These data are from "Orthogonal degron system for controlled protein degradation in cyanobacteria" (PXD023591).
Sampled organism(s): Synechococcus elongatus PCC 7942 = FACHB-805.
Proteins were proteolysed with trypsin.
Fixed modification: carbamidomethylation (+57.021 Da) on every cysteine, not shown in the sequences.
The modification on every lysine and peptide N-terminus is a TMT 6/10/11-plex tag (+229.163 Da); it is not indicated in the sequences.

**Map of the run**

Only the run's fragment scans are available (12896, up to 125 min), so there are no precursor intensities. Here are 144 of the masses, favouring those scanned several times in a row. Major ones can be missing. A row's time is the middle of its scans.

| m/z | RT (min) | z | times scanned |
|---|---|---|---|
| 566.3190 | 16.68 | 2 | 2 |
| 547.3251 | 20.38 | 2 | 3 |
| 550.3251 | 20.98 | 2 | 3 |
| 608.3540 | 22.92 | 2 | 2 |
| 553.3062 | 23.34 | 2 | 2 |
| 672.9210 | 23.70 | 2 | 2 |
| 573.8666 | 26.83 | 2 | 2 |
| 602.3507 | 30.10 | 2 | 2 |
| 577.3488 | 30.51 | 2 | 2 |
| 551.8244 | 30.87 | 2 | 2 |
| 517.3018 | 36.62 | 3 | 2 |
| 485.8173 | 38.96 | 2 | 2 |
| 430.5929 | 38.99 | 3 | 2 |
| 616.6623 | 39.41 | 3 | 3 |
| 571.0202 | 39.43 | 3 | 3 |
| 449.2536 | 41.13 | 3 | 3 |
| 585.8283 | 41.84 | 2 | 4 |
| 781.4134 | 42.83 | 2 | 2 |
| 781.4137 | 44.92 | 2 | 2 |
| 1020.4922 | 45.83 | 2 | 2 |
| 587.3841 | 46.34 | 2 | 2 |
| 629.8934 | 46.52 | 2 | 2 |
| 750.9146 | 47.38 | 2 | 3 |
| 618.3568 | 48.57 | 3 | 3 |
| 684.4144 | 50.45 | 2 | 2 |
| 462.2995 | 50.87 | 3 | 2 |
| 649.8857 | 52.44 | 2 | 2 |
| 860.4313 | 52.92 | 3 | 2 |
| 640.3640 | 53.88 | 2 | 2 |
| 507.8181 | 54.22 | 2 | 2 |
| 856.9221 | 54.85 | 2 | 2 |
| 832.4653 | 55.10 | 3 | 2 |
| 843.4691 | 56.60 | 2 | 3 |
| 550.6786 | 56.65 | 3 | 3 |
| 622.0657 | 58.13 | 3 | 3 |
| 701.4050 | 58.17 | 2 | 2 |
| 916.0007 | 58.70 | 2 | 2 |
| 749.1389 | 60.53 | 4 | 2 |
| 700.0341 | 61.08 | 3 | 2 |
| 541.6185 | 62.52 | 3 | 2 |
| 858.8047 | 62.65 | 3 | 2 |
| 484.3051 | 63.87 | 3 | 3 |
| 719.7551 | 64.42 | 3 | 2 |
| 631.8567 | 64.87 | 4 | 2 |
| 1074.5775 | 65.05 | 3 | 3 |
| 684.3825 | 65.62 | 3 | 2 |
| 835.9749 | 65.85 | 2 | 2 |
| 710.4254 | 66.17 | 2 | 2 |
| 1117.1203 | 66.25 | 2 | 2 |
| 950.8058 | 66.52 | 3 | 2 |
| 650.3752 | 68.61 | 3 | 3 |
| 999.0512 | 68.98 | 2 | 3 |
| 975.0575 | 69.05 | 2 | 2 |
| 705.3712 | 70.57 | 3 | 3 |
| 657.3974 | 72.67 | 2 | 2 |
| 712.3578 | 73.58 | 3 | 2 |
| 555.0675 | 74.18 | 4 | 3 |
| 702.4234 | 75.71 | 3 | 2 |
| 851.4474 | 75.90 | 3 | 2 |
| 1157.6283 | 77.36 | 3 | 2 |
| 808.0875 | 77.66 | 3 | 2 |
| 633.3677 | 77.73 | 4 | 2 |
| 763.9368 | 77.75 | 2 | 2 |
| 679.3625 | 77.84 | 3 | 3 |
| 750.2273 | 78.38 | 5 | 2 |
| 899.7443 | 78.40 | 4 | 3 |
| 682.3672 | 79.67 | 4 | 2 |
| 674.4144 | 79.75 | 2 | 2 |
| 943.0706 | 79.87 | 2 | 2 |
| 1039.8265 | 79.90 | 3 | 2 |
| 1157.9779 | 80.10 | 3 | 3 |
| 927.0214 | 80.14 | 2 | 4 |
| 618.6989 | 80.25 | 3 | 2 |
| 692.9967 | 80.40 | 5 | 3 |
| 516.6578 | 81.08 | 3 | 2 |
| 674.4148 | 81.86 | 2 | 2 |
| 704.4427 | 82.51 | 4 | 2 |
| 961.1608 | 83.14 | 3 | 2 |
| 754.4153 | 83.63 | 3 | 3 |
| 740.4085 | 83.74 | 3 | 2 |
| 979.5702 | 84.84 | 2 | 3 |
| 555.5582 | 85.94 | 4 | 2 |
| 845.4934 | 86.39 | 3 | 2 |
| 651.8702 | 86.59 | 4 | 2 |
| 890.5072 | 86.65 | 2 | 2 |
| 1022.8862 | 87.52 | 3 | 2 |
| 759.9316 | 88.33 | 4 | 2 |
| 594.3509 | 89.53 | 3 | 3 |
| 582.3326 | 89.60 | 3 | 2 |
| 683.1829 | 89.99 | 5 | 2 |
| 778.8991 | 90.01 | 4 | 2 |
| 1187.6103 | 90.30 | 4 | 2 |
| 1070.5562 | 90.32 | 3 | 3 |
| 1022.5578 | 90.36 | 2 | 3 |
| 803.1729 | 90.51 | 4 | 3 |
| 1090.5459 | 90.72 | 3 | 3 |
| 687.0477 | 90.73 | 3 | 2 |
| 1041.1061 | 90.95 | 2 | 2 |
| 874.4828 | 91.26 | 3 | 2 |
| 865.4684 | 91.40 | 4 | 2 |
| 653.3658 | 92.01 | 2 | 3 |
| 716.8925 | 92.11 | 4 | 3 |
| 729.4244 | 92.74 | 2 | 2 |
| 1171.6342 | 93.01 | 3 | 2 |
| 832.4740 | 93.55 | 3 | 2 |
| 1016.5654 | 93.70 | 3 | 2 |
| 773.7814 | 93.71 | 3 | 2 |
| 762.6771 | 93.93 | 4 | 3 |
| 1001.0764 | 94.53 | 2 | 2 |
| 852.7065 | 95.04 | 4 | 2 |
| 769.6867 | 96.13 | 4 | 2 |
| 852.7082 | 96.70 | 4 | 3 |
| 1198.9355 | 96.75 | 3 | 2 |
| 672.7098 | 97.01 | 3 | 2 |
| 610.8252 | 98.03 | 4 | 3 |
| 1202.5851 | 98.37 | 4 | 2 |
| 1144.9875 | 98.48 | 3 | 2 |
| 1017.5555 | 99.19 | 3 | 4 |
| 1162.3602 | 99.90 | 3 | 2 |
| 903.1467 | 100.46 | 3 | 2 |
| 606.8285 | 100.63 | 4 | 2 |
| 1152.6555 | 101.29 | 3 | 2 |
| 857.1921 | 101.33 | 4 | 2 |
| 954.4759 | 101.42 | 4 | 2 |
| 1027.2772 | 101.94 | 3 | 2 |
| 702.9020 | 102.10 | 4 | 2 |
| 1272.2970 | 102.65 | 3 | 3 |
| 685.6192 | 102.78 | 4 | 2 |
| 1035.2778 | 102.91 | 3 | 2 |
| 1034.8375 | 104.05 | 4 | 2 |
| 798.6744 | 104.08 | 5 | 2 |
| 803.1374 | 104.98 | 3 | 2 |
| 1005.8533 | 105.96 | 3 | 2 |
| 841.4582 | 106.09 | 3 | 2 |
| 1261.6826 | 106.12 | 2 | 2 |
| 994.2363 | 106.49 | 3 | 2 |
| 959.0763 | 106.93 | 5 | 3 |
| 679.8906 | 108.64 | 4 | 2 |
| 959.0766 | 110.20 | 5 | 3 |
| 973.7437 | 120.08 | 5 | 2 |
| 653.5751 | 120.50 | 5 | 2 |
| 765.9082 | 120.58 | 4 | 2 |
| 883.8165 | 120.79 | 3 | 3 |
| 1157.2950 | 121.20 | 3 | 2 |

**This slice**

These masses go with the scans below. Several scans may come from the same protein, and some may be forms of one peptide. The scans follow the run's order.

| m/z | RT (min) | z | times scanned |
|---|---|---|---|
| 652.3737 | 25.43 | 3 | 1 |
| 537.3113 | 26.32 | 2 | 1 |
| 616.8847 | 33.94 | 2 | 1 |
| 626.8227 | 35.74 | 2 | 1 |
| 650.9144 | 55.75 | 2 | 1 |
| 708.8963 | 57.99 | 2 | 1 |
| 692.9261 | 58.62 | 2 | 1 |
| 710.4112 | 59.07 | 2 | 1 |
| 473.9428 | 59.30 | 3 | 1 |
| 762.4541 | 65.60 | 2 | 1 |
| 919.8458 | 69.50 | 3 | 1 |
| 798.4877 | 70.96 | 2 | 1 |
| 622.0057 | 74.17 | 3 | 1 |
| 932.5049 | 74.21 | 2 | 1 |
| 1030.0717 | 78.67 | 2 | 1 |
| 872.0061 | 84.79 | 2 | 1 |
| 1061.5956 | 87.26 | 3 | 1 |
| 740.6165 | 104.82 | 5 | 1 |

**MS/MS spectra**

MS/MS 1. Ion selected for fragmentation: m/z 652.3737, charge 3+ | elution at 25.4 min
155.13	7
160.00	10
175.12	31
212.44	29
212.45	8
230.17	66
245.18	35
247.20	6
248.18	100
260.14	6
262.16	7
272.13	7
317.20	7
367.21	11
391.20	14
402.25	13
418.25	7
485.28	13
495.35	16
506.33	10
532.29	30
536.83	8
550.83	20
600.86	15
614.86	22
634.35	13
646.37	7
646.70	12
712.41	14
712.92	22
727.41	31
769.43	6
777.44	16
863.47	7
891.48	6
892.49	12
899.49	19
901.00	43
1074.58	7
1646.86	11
Leading candidate: STNPNKQPVELNR
Certainty: 99%
Protein: Photosystem II reaction center protein L (psbL, Q8KPP1)
Labelled peaks: 175.12 is y1, 230.17 is tag ion, 272.13 is y2-NH3, 317.20 is b1, 402.25 is y3, 418.25 is b2, 532.29 is b3, 550.83 is b6++, 614.86 is b7++, 646.37 is parent-H2O+++, 646.70 is parent-NH3+++, 712.41 is y10++, 712.92 is b9++, 727.41 is y6, 769.43 is y11++, 777.44 is b10++

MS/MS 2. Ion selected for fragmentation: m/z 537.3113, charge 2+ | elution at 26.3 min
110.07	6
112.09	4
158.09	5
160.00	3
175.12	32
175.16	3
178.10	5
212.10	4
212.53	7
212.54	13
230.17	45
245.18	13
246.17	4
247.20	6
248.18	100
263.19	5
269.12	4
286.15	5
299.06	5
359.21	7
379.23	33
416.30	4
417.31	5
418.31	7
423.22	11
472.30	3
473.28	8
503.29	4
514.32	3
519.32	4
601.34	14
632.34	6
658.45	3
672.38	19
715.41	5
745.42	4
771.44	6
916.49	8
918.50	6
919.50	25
Leading candidate: ELEAVQR
Certainty: 99%
Protein: Protein translocase subunit SecD (secD, Q31RZ5)
Labelled peaks: 112.09 is R-NH3 immonium, 158.09 is y1-NH3, 175.12 is y1, 230.17 is tag ion, 286.15 is y2-NH3, 359.21 is b1, 472.30 is b2, 473.28 is y4, 601.34 is b3, 672.38 is b4, 715.41 is y6, 771.44 is b5

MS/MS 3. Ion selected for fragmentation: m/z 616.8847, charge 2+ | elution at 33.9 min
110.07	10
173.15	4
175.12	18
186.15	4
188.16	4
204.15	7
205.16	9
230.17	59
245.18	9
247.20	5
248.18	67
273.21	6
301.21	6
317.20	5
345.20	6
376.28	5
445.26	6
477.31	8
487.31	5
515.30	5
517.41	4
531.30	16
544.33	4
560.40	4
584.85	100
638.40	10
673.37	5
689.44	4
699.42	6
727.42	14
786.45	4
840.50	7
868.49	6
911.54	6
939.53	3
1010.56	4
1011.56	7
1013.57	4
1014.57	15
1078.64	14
Leading candidate: SQVELAK
Certainty: 90%
Protein: Protein translocase subunit SecD (secD, Q31RZ5)
Labelled peaks: 230.17 is tag ion, 317.20 is b1, 376.28 is y1, 445.26 is b2, 544.33 is b3, 560.40 is y3, 673.37 is b4, 689.44 is y4, 786.45 is b5
Probable second peptide in the scan: ATEPVLAM[Oxidation]R, 2+, precursor 616.85. Ions: 175.12 is y1, 531.30 is b3, 727.42 is b5, 840.50 is b6, 911.54 is b7

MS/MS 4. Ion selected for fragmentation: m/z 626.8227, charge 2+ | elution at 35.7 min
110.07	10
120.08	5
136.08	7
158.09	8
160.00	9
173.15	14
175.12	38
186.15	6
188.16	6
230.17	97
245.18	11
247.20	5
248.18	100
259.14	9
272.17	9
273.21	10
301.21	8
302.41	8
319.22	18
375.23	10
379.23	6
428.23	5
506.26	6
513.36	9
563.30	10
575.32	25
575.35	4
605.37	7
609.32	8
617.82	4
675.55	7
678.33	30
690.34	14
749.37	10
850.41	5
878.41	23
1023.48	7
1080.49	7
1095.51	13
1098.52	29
Leading candidate: AFDDAEVTR
Certainty: 99%
Protein: Uncharacterized protein SEM0007 (SEM0007, Q8GJN2)
Labelled peaks: 120.08 is F immonium, 158.09 is y1-NH3, 175.12 is y1, 230.17 is tag ion, 259.14 is y2-NH3, 273.21 is a1, 301.21 is b1, 375.23 is y3, 563.30 is b3, 575.32 is y5, 617.82 is parent-H2O++, 678.33 is b4, 690.34 is y6, 749.37 is b5, 850.41 is a6, 878.41 is b6

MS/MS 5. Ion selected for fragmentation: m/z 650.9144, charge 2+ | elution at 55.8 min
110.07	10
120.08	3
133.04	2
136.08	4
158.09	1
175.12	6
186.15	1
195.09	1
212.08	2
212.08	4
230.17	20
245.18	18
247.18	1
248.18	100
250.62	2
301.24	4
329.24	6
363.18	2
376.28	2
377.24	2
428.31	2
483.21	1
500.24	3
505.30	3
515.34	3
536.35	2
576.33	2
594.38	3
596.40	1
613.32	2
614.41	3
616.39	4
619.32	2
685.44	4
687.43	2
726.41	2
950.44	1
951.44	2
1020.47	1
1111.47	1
Leading candidate: VVSVALTRAR
Certainty: 99%
Protein: Threonine synthase (Synpcc7942_1782, Q31MA7)
Labelled peaks: 158.09 is y1-NH3, 175.12 is y1, 230.17 is tag ion, 301.24 is a1, 329.24 is b1, 428.31 is b2, 515.34 is b3, 596.40 is b4-H2O, 614.41 is b4, 616.39 is y5, 685.44 is b5, 687.43 is y6
Probable second peptide in the scan: FQASDDGCLLIHGMR, 3+, precursor 650.32. Ions: 363.18 is y3, 500.24 is y4, 505.30 is b2, 576.33 is b3, 613.32 is y5, 726.41 is y6, 950.44 is b7

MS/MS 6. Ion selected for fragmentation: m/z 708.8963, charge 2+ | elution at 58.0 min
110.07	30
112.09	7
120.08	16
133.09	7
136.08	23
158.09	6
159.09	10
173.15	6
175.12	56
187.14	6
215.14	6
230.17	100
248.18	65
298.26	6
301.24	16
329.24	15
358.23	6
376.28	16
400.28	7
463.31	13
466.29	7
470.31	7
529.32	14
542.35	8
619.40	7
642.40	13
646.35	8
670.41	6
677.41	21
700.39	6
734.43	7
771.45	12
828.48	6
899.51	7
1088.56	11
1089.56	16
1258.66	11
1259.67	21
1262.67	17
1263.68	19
Leading candidate: VAELEQTLER
Certainty: 99%
Protein: Protein translocase subunit SecD (secD, Q31RZ5)
Labelled peaks: 112.09 is R-NH3 immonium, 158.09 is y1-NH3, 175.12 is y1, 230.17 is tag ion, 301.24 is a1, 329.24 is b1, 400.28 is b2, 529.32 is b3, 642.40 is b4, 646.35 is y5, 771.45 is b5, 899.51 is b6, 1088.56 is y9

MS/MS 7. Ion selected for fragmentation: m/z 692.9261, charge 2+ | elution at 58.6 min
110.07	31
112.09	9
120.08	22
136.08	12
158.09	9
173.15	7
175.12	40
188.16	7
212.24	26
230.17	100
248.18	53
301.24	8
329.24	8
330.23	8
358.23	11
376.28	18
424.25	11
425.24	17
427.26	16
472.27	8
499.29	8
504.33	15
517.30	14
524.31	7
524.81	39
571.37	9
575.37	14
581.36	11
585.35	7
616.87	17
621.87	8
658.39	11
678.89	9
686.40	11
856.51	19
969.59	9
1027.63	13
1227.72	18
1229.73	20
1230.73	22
Leading candidate: QNLTLGLQIR
Certainty: 99%
Protein: ATPase (Synpcc7942_0947, Q31PP2)
Labelled peaks: 112.09 is R-NH3 immonium, 158.09 is y1-NH3, 175.12 is y1, 230.17 is tag ion, 330.23 is a1, 358.23 is b1, 472.27 is b2, 585.35 is b3, 686.40 is b4, 856.51 is b6, 969.59 is b7, 1027.63 is y9

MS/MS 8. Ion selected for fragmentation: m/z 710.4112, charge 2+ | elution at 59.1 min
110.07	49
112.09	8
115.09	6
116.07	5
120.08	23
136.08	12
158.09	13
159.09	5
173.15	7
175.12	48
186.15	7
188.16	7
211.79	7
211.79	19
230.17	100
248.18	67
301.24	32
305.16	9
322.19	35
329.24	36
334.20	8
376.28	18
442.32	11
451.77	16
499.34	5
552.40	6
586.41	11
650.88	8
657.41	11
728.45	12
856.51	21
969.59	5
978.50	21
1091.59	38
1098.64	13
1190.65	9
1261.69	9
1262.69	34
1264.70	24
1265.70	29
Leading candidate: VLGGTAQLEFR
Certainty: 99%
Protein: Protein translocase subunit SecD (secD, Q31RZ5)
Labelled peaks: 112.09 is R-NH3 immonium, 120.08 is F immonium, 158.09 is y1-NH3, 175.12 is y1, 230.17 is tag ion, 301.24 is a1, 305.16 is y2-NH3, 322.19 is y2, 329.24 is b1, 442.32 is b2, 499.34 is b3, 657.41 is b5, 728.45 is b6, 856.51 is b7, 969.59 is b8, 978.50 is y9, 1091.59 is y10, 1098.64 is b9

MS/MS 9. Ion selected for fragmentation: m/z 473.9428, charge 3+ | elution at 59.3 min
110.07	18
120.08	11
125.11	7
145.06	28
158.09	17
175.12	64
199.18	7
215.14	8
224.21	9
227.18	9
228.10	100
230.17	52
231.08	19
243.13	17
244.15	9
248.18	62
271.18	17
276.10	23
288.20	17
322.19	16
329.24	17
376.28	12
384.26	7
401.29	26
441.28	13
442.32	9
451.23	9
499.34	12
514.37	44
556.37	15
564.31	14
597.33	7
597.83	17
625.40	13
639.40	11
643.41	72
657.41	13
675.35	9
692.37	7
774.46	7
Same neutral mass as scan 8, at another charge and at about the same time. Shared peaks include scan 8's b1, b2, b3, b5, y1 and y2.
Leading candidate: VLGGTAQLEFR
Certainty: 99%
Protein: Protein translocase subunit SecD (secD, Q31RZ5)
Labelled peaks: 120.08 is F immonium, 158.09 is y1-NH3, 175.12 is y1, 230.17 is tag ion, 322.19 is y2, 329.24 is b1, 442.32 is b2, 451.23 is y3, 499.34 is b3, 556.37 is b4, 564.31 is y4, 639.40 is b5-H2O, 657.41 is b5, 675.35 is y5-NH3, 692.37 is y5

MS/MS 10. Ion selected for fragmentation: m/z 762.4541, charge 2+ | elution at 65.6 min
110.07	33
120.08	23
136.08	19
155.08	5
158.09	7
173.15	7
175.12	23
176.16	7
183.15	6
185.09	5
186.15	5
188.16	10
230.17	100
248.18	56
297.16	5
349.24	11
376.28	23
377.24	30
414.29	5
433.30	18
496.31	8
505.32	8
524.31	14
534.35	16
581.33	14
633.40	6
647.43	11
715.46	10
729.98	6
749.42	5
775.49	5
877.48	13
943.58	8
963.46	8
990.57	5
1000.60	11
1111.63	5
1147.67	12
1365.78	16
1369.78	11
Leading candidate: FFGPAQITGK
Certainty: 99%
Protein: Protein translocase subunit SecD (secD, Q31RZ5)
Labelled peaks: 120.08 is F immonium, 230.17 is tag ion, 297.16 is int(PAQ), 349.24 is a1, 376.28 is y1, 377.24 is b1, 433.30 is y2, 496.31 is a2, 524.31 is b2, 534.35 is y3, 581.33 is b3, 647.43 is y4, 749.42 is b5, 775.49 is y5, 877.48 is b6, 943.58 is y7, 990.57 is b7, 1000.60 is y8, 1147.67 is y9

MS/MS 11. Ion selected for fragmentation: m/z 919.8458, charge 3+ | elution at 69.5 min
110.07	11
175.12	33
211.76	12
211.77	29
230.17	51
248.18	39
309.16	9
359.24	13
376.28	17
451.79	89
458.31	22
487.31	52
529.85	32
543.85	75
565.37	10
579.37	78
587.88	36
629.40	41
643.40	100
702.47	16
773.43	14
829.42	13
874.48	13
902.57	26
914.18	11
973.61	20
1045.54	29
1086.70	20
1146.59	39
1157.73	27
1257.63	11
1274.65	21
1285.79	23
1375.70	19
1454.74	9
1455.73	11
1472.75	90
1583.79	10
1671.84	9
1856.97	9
Leading candidate: SLKDALAQPTQTGNTWEVALR
Certainty: 99%
Protein: Protein translocase subunit SecD (secD, Q31RZ5)
Labelled peaks: 175.12 is y1, 230.17 is tag ion, 359.24 is y3, 451.79 is b4++, 458.31 is y4, 487.31 is b5++, 543.85 is b6++, 579.37 is b7++, 643.40 is b8++, 773.43 is y6, 874.48 is y7, 902.57 is b4, 914.18 is parent-NH3+++, 973.61 is b5, 1045.54 is y9, 1086.70 is b6, 1146.59 is y10, 1157.73 is b7, 1257.63 is y11-NH3, 1274.65 is y11, 1285.79 is b8, 1375.70 is y12, 1454.74 is y13-H2O, 1455.73 is y13-NH3, 1472.75 is y13, 1583.79 is y14-NH3, 1671.84 is y15

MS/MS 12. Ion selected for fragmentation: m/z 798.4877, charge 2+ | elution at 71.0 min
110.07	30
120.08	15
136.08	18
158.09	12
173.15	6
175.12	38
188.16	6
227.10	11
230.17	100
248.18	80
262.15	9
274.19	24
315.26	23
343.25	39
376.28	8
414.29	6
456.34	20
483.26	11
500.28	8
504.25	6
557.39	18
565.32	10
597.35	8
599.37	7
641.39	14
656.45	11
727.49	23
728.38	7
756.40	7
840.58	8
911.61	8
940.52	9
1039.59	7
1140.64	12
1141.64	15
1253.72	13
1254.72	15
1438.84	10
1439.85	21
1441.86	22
Leading candidate: LLTVAIAANPEVR
Certainty: 99%
Protein: ATPase (Synpcc7942_0947, Q31PP2)
Labelled peaks: 158.09 is y1-NH3, 175.12 is y1, 227.10 is int(PE), 230.17 is tag ion, 274.19 is y2, 315.26 is a1, 343.25 is b1, 456.34 is b2, 483.26 is y4-NH3, 500.28 is y4, 557.39 is b3, 656.45 is b4, 727.49 is b5, 756.40 is y7, 840.58 is b6, 911.61 is b7, 940.52 is y9, 1039.59 is y10, 1140.64 is y11, 1141.64 is y11 iso1, 1253.72 is y12, 1254.72 is y12 iso1

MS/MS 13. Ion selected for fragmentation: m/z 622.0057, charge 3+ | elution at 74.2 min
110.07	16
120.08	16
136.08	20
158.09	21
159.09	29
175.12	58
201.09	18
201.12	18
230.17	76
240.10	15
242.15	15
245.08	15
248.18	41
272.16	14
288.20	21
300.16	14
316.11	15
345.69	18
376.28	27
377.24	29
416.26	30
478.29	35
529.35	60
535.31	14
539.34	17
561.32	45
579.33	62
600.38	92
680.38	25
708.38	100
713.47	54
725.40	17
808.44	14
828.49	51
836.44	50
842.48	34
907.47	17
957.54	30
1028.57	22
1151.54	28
Leading candidate: FTTEQAEDLAIQLR
Certainty: 99%
Protein: Protein translocase subunit SecD (secD, Q31RZ5)
Labelled peaks: 120.08 is F immonium, 158.09 is y1-NH3, 175.12 is y1, 201.09 is int(AE), 230.17 is tag ion, 242.15 is int(IQ), 245.08 is int(ED), 288.20 is y2, 300.16 is int(DLA), 316.11 is int(AED), 377.24 is b1, 416.26 is y3, 478.29 is b2, 529.35 is y4, 561.32 is b3-H2O, 579.33 is b3, 600.38 is y5, 680.38 is a4, 708.38 is b4, 713.47 is y6, 808.44 is a5, 828.49 is y7, 836.44 is b5, 907.47 is b6, 957.54 is y8, 1028.57 is y9, 1151.54 is b8

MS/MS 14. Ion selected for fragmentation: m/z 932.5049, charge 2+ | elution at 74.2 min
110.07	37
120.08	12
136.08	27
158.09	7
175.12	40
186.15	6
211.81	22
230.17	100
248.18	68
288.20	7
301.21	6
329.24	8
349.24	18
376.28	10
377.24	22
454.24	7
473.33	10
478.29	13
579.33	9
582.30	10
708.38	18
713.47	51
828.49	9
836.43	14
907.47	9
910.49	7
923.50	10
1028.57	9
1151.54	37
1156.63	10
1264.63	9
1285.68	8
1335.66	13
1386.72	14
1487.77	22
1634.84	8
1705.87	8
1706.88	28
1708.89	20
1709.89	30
The same neutral mass as scan 13, in a different charge state and at about the same time. The peaks in common include scan 13's b5, b6, b8, y1, y2, y6, y7 and y9.
Leading candidate: FTTEQAEDLAIQLR
Certainty: 99%
Protein: Protein translocase subunit SecD (secD, Q31RZ5)
Labelled peaks: 120.08 is F immonium, 158.09 is y1-NH3, 175.12 is y1, 230.17 is tag ion, 288.20 is y2, 349.24 is a1, 377.24 is b1, 478.29 is b2, 579.33 is b3, 708.38 is b4, 713.47 is y6, 828.49 is y7, 836.43 is b5, 907.47 is b6, 923.50 is parent-H2O++, 1028.57 is y9, 1151.54 is b8, 1156.63 is y10, 1264.63 is b9, 1285.68 is y11, 1335.66 is b10, 1386.72 is y12, 1487.77 is y13

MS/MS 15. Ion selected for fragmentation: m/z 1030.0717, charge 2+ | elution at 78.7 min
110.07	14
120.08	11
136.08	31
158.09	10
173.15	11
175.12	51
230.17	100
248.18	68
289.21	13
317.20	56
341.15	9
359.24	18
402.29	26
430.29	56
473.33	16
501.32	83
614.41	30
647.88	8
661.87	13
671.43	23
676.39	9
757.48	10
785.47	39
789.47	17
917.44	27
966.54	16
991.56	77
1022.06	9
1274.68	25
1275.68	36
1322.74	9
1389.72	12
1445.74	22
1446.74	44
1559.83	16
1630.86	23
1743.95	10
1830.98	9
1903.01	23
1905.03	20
Leading candidate: SIAIGNPADGIYAVEIAR
Certainty: 99%
Protein: Threonine synthase (Synpcc7942_1782, Q31MA7)
Labelled peaks: 136.08 is Y immonium, 158.09 is y1-NH3, 175.12 is y1, 230.17 is tag ion, 289.21 is a1, 317.20 is b1, 341.15 is int(PADG), 359.24 is y3, 402.29 is a2, 430.29 is b2, 473.33 is a3, 501.32 is b3, 614.41 is b4, 671.43 is b5, 757.48 is a6, 785.47 is b6, 991.56 is y9, 1274.68 is y12, 1275.68 is y12 iso1, 1445.74 is y14

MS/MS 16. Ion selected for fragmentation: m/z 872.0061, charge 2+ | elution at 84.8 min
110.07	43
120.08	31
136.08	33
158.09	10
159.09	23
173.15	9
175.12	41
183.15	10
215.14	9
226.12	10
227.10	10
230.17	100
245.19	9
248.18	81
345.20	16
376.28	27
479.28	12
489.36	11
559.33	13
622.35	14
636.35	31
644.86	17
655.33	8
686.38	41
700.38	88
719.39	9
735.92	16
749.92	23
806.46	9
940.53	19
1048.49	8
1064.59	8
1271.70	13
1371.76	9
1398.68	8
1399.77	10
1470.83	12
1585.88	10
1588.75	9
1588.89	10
Leading candidate: TLDRLEWQQVLI
Certainty: 99%
Protein: Threonine synthase (Synpcc7942_1782, Q31MA7)
Labelled peaks: 159.09 is W immonium, 230.17 is tag ion, 245.19 is y2, 479.28 is b6++, 559.33 is b3, 636.35 is b8++, 700.38 is b9++, 749.92 is b10++, 806.46 is b11++, 940.53 is b6-NH3, 1271.70 is b8

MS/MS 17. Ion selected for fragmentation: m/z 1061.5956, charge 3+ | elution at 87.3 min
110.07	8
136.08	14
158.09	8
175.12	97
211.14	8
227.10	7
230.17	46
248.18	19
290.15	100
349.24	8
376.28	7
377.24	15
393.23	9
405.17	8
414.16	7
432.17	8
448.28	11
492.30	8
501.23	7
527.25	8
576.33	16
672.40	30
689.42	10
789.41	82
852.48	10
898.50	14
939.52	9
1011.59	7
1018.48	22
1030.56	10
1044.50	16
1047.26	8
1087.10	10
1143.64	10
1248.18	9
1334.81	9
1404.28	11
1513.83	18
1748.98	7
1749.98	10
Leading candidate: FAQLYSPLERPESTPLILPEPSLTVR
Certainty: 90%
Protein: DUF3153 domain-containing protein (Synpcc7942_1494, Q31N45)
Labelled peaks: 136.08 is Y immonium, 158.09 is y1-NH3, 175.12 is y1, 230.17 is tag ion, 349.24 is a1, 377.24 is b1, 448.28 is b2, 576.33 is b3, 672.40 is y6, 689.42 is b4, 852.48 is b5, 898.50 is y8, 939.52 is b6, 1011.59 is y9, 1334.81 is y12, 1513.83 is b11-H2O, 1748.98 is y16, 1749.98 is y16 iso1

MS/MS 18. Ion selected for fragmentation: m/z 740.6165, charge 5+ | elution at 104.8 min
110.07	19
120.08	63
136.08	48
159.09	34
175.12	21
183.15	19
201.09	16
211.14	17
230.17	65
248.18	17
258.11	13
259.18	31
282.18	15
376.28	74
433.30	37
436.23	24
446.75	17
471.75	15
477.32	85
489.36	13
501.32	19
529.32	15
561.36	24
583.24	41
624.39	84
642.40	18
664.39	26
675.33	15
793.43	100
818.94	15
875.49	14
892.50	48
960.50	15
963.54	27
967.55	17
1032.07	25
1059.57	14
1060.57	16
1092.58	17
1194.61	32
Leading candidate: TLGYEVAEQLGWQLPDHIVAPLASGSLFTK
Certainty: 90%
Protein: Threonine synthase (Synpcc7942_1782, Q31MA7)
Labelled peaks: 110.07 is H immonium, 120.08 is F immonium, 136.08 is Y immonium, 159.09 is W immonium, 183.15 is int(LP-CO), 201.09 is int(AE), 211.14 is int(LP), 230.17 is tag ion, 258.11 is int(EQ), 282.18 is int(APL), 376.28 is y1, 477.32 is y2, 501.32 is b3, 624.39 is y3, 664.39 is b4, 793.43 is b5, 892.50 is b6, 963.54 is b7, 1092.58 is b8

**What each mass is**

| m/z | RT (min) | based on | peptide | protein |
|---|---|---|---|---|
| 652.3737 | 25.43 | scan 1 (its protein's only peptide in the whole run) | STNPNKQPVELNR | psbL (rests on one peptide) |
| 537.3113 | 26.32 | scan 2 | ELEAVQR | secD |
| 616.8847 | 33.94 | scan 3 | SQVELAK | secD |
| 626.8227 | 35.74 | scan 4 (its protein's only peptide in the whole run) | AFDDAEVTR | Uncharacterized protein SEM0007 (Q8GJN2) (rests on one peptide) |
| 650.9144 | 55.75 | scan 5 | VVSVALTRAR | Threonine synthase (Q31MA7) |
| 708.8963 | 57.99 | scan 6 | VAELEQTLER | secD |
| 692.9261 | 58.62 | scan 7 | QNLTLGLQIR | ATPase (Q31PP2) |
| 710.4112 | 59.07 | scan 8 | VLGGTAQLEFR | secD |
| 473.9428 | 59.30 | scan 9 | VLGGTAQLEFR | secD |
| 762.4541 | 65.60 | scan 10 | FFGPAQITGK | secD |
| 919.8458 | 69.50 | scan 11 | SLKDALAQPTQTGNTWEVALR | secD |
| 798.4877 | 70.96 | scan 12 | LLTVAIAANPEVR | ATPase (Q31PP2) |
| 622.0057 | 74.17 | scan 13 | FTTEQAEDLAIQLR | secD |
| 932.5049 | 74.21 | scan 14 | FTTEQAEDLAIQLR | secD |
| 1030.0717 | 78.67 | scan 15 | SIAIGNPADGIYAVEIAR | Threonine synthase (Q31MA7) |
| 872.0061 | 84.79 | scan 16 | TLDRLEWQQVLI | Threonine synthase (Q31MA7) |
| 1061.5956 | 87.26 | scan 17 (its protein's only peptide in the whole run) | FAQLYSPLERPESTPLILPEPSLTVR | DUF3153 domain-containing protein (Q31N45) (rests on one peptide) |
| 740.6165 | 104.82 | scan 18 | TLGYEVAEQLGWQLPDHIVAPLASGSLFTK | Threonine synthase (Q31MA7) |

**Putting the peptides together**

- Scans 2, 3, 6, 8, 9, 10, 11, 13 and 14: 7 peptides of Protein translocase subunit SecD (secD, Q31RZ5). These scans cover residues 56-62, 102-112, 148-195 and 252-265 of its 464 residues.
- Scans 5, 15, 16 and 18: 4 peptides of Threonine synthase (Synpcc7942_1782, Q31MA7). These scans cover residues 121-130, 223-252, 306-323 and 419-430 of its 430 residues.
- Scans 7 and 12: 2 peptides of ATPase (Synpcc7942_0947, Q31PP2). These scans cover residues 97-106 and 308-320 of its 355 residues.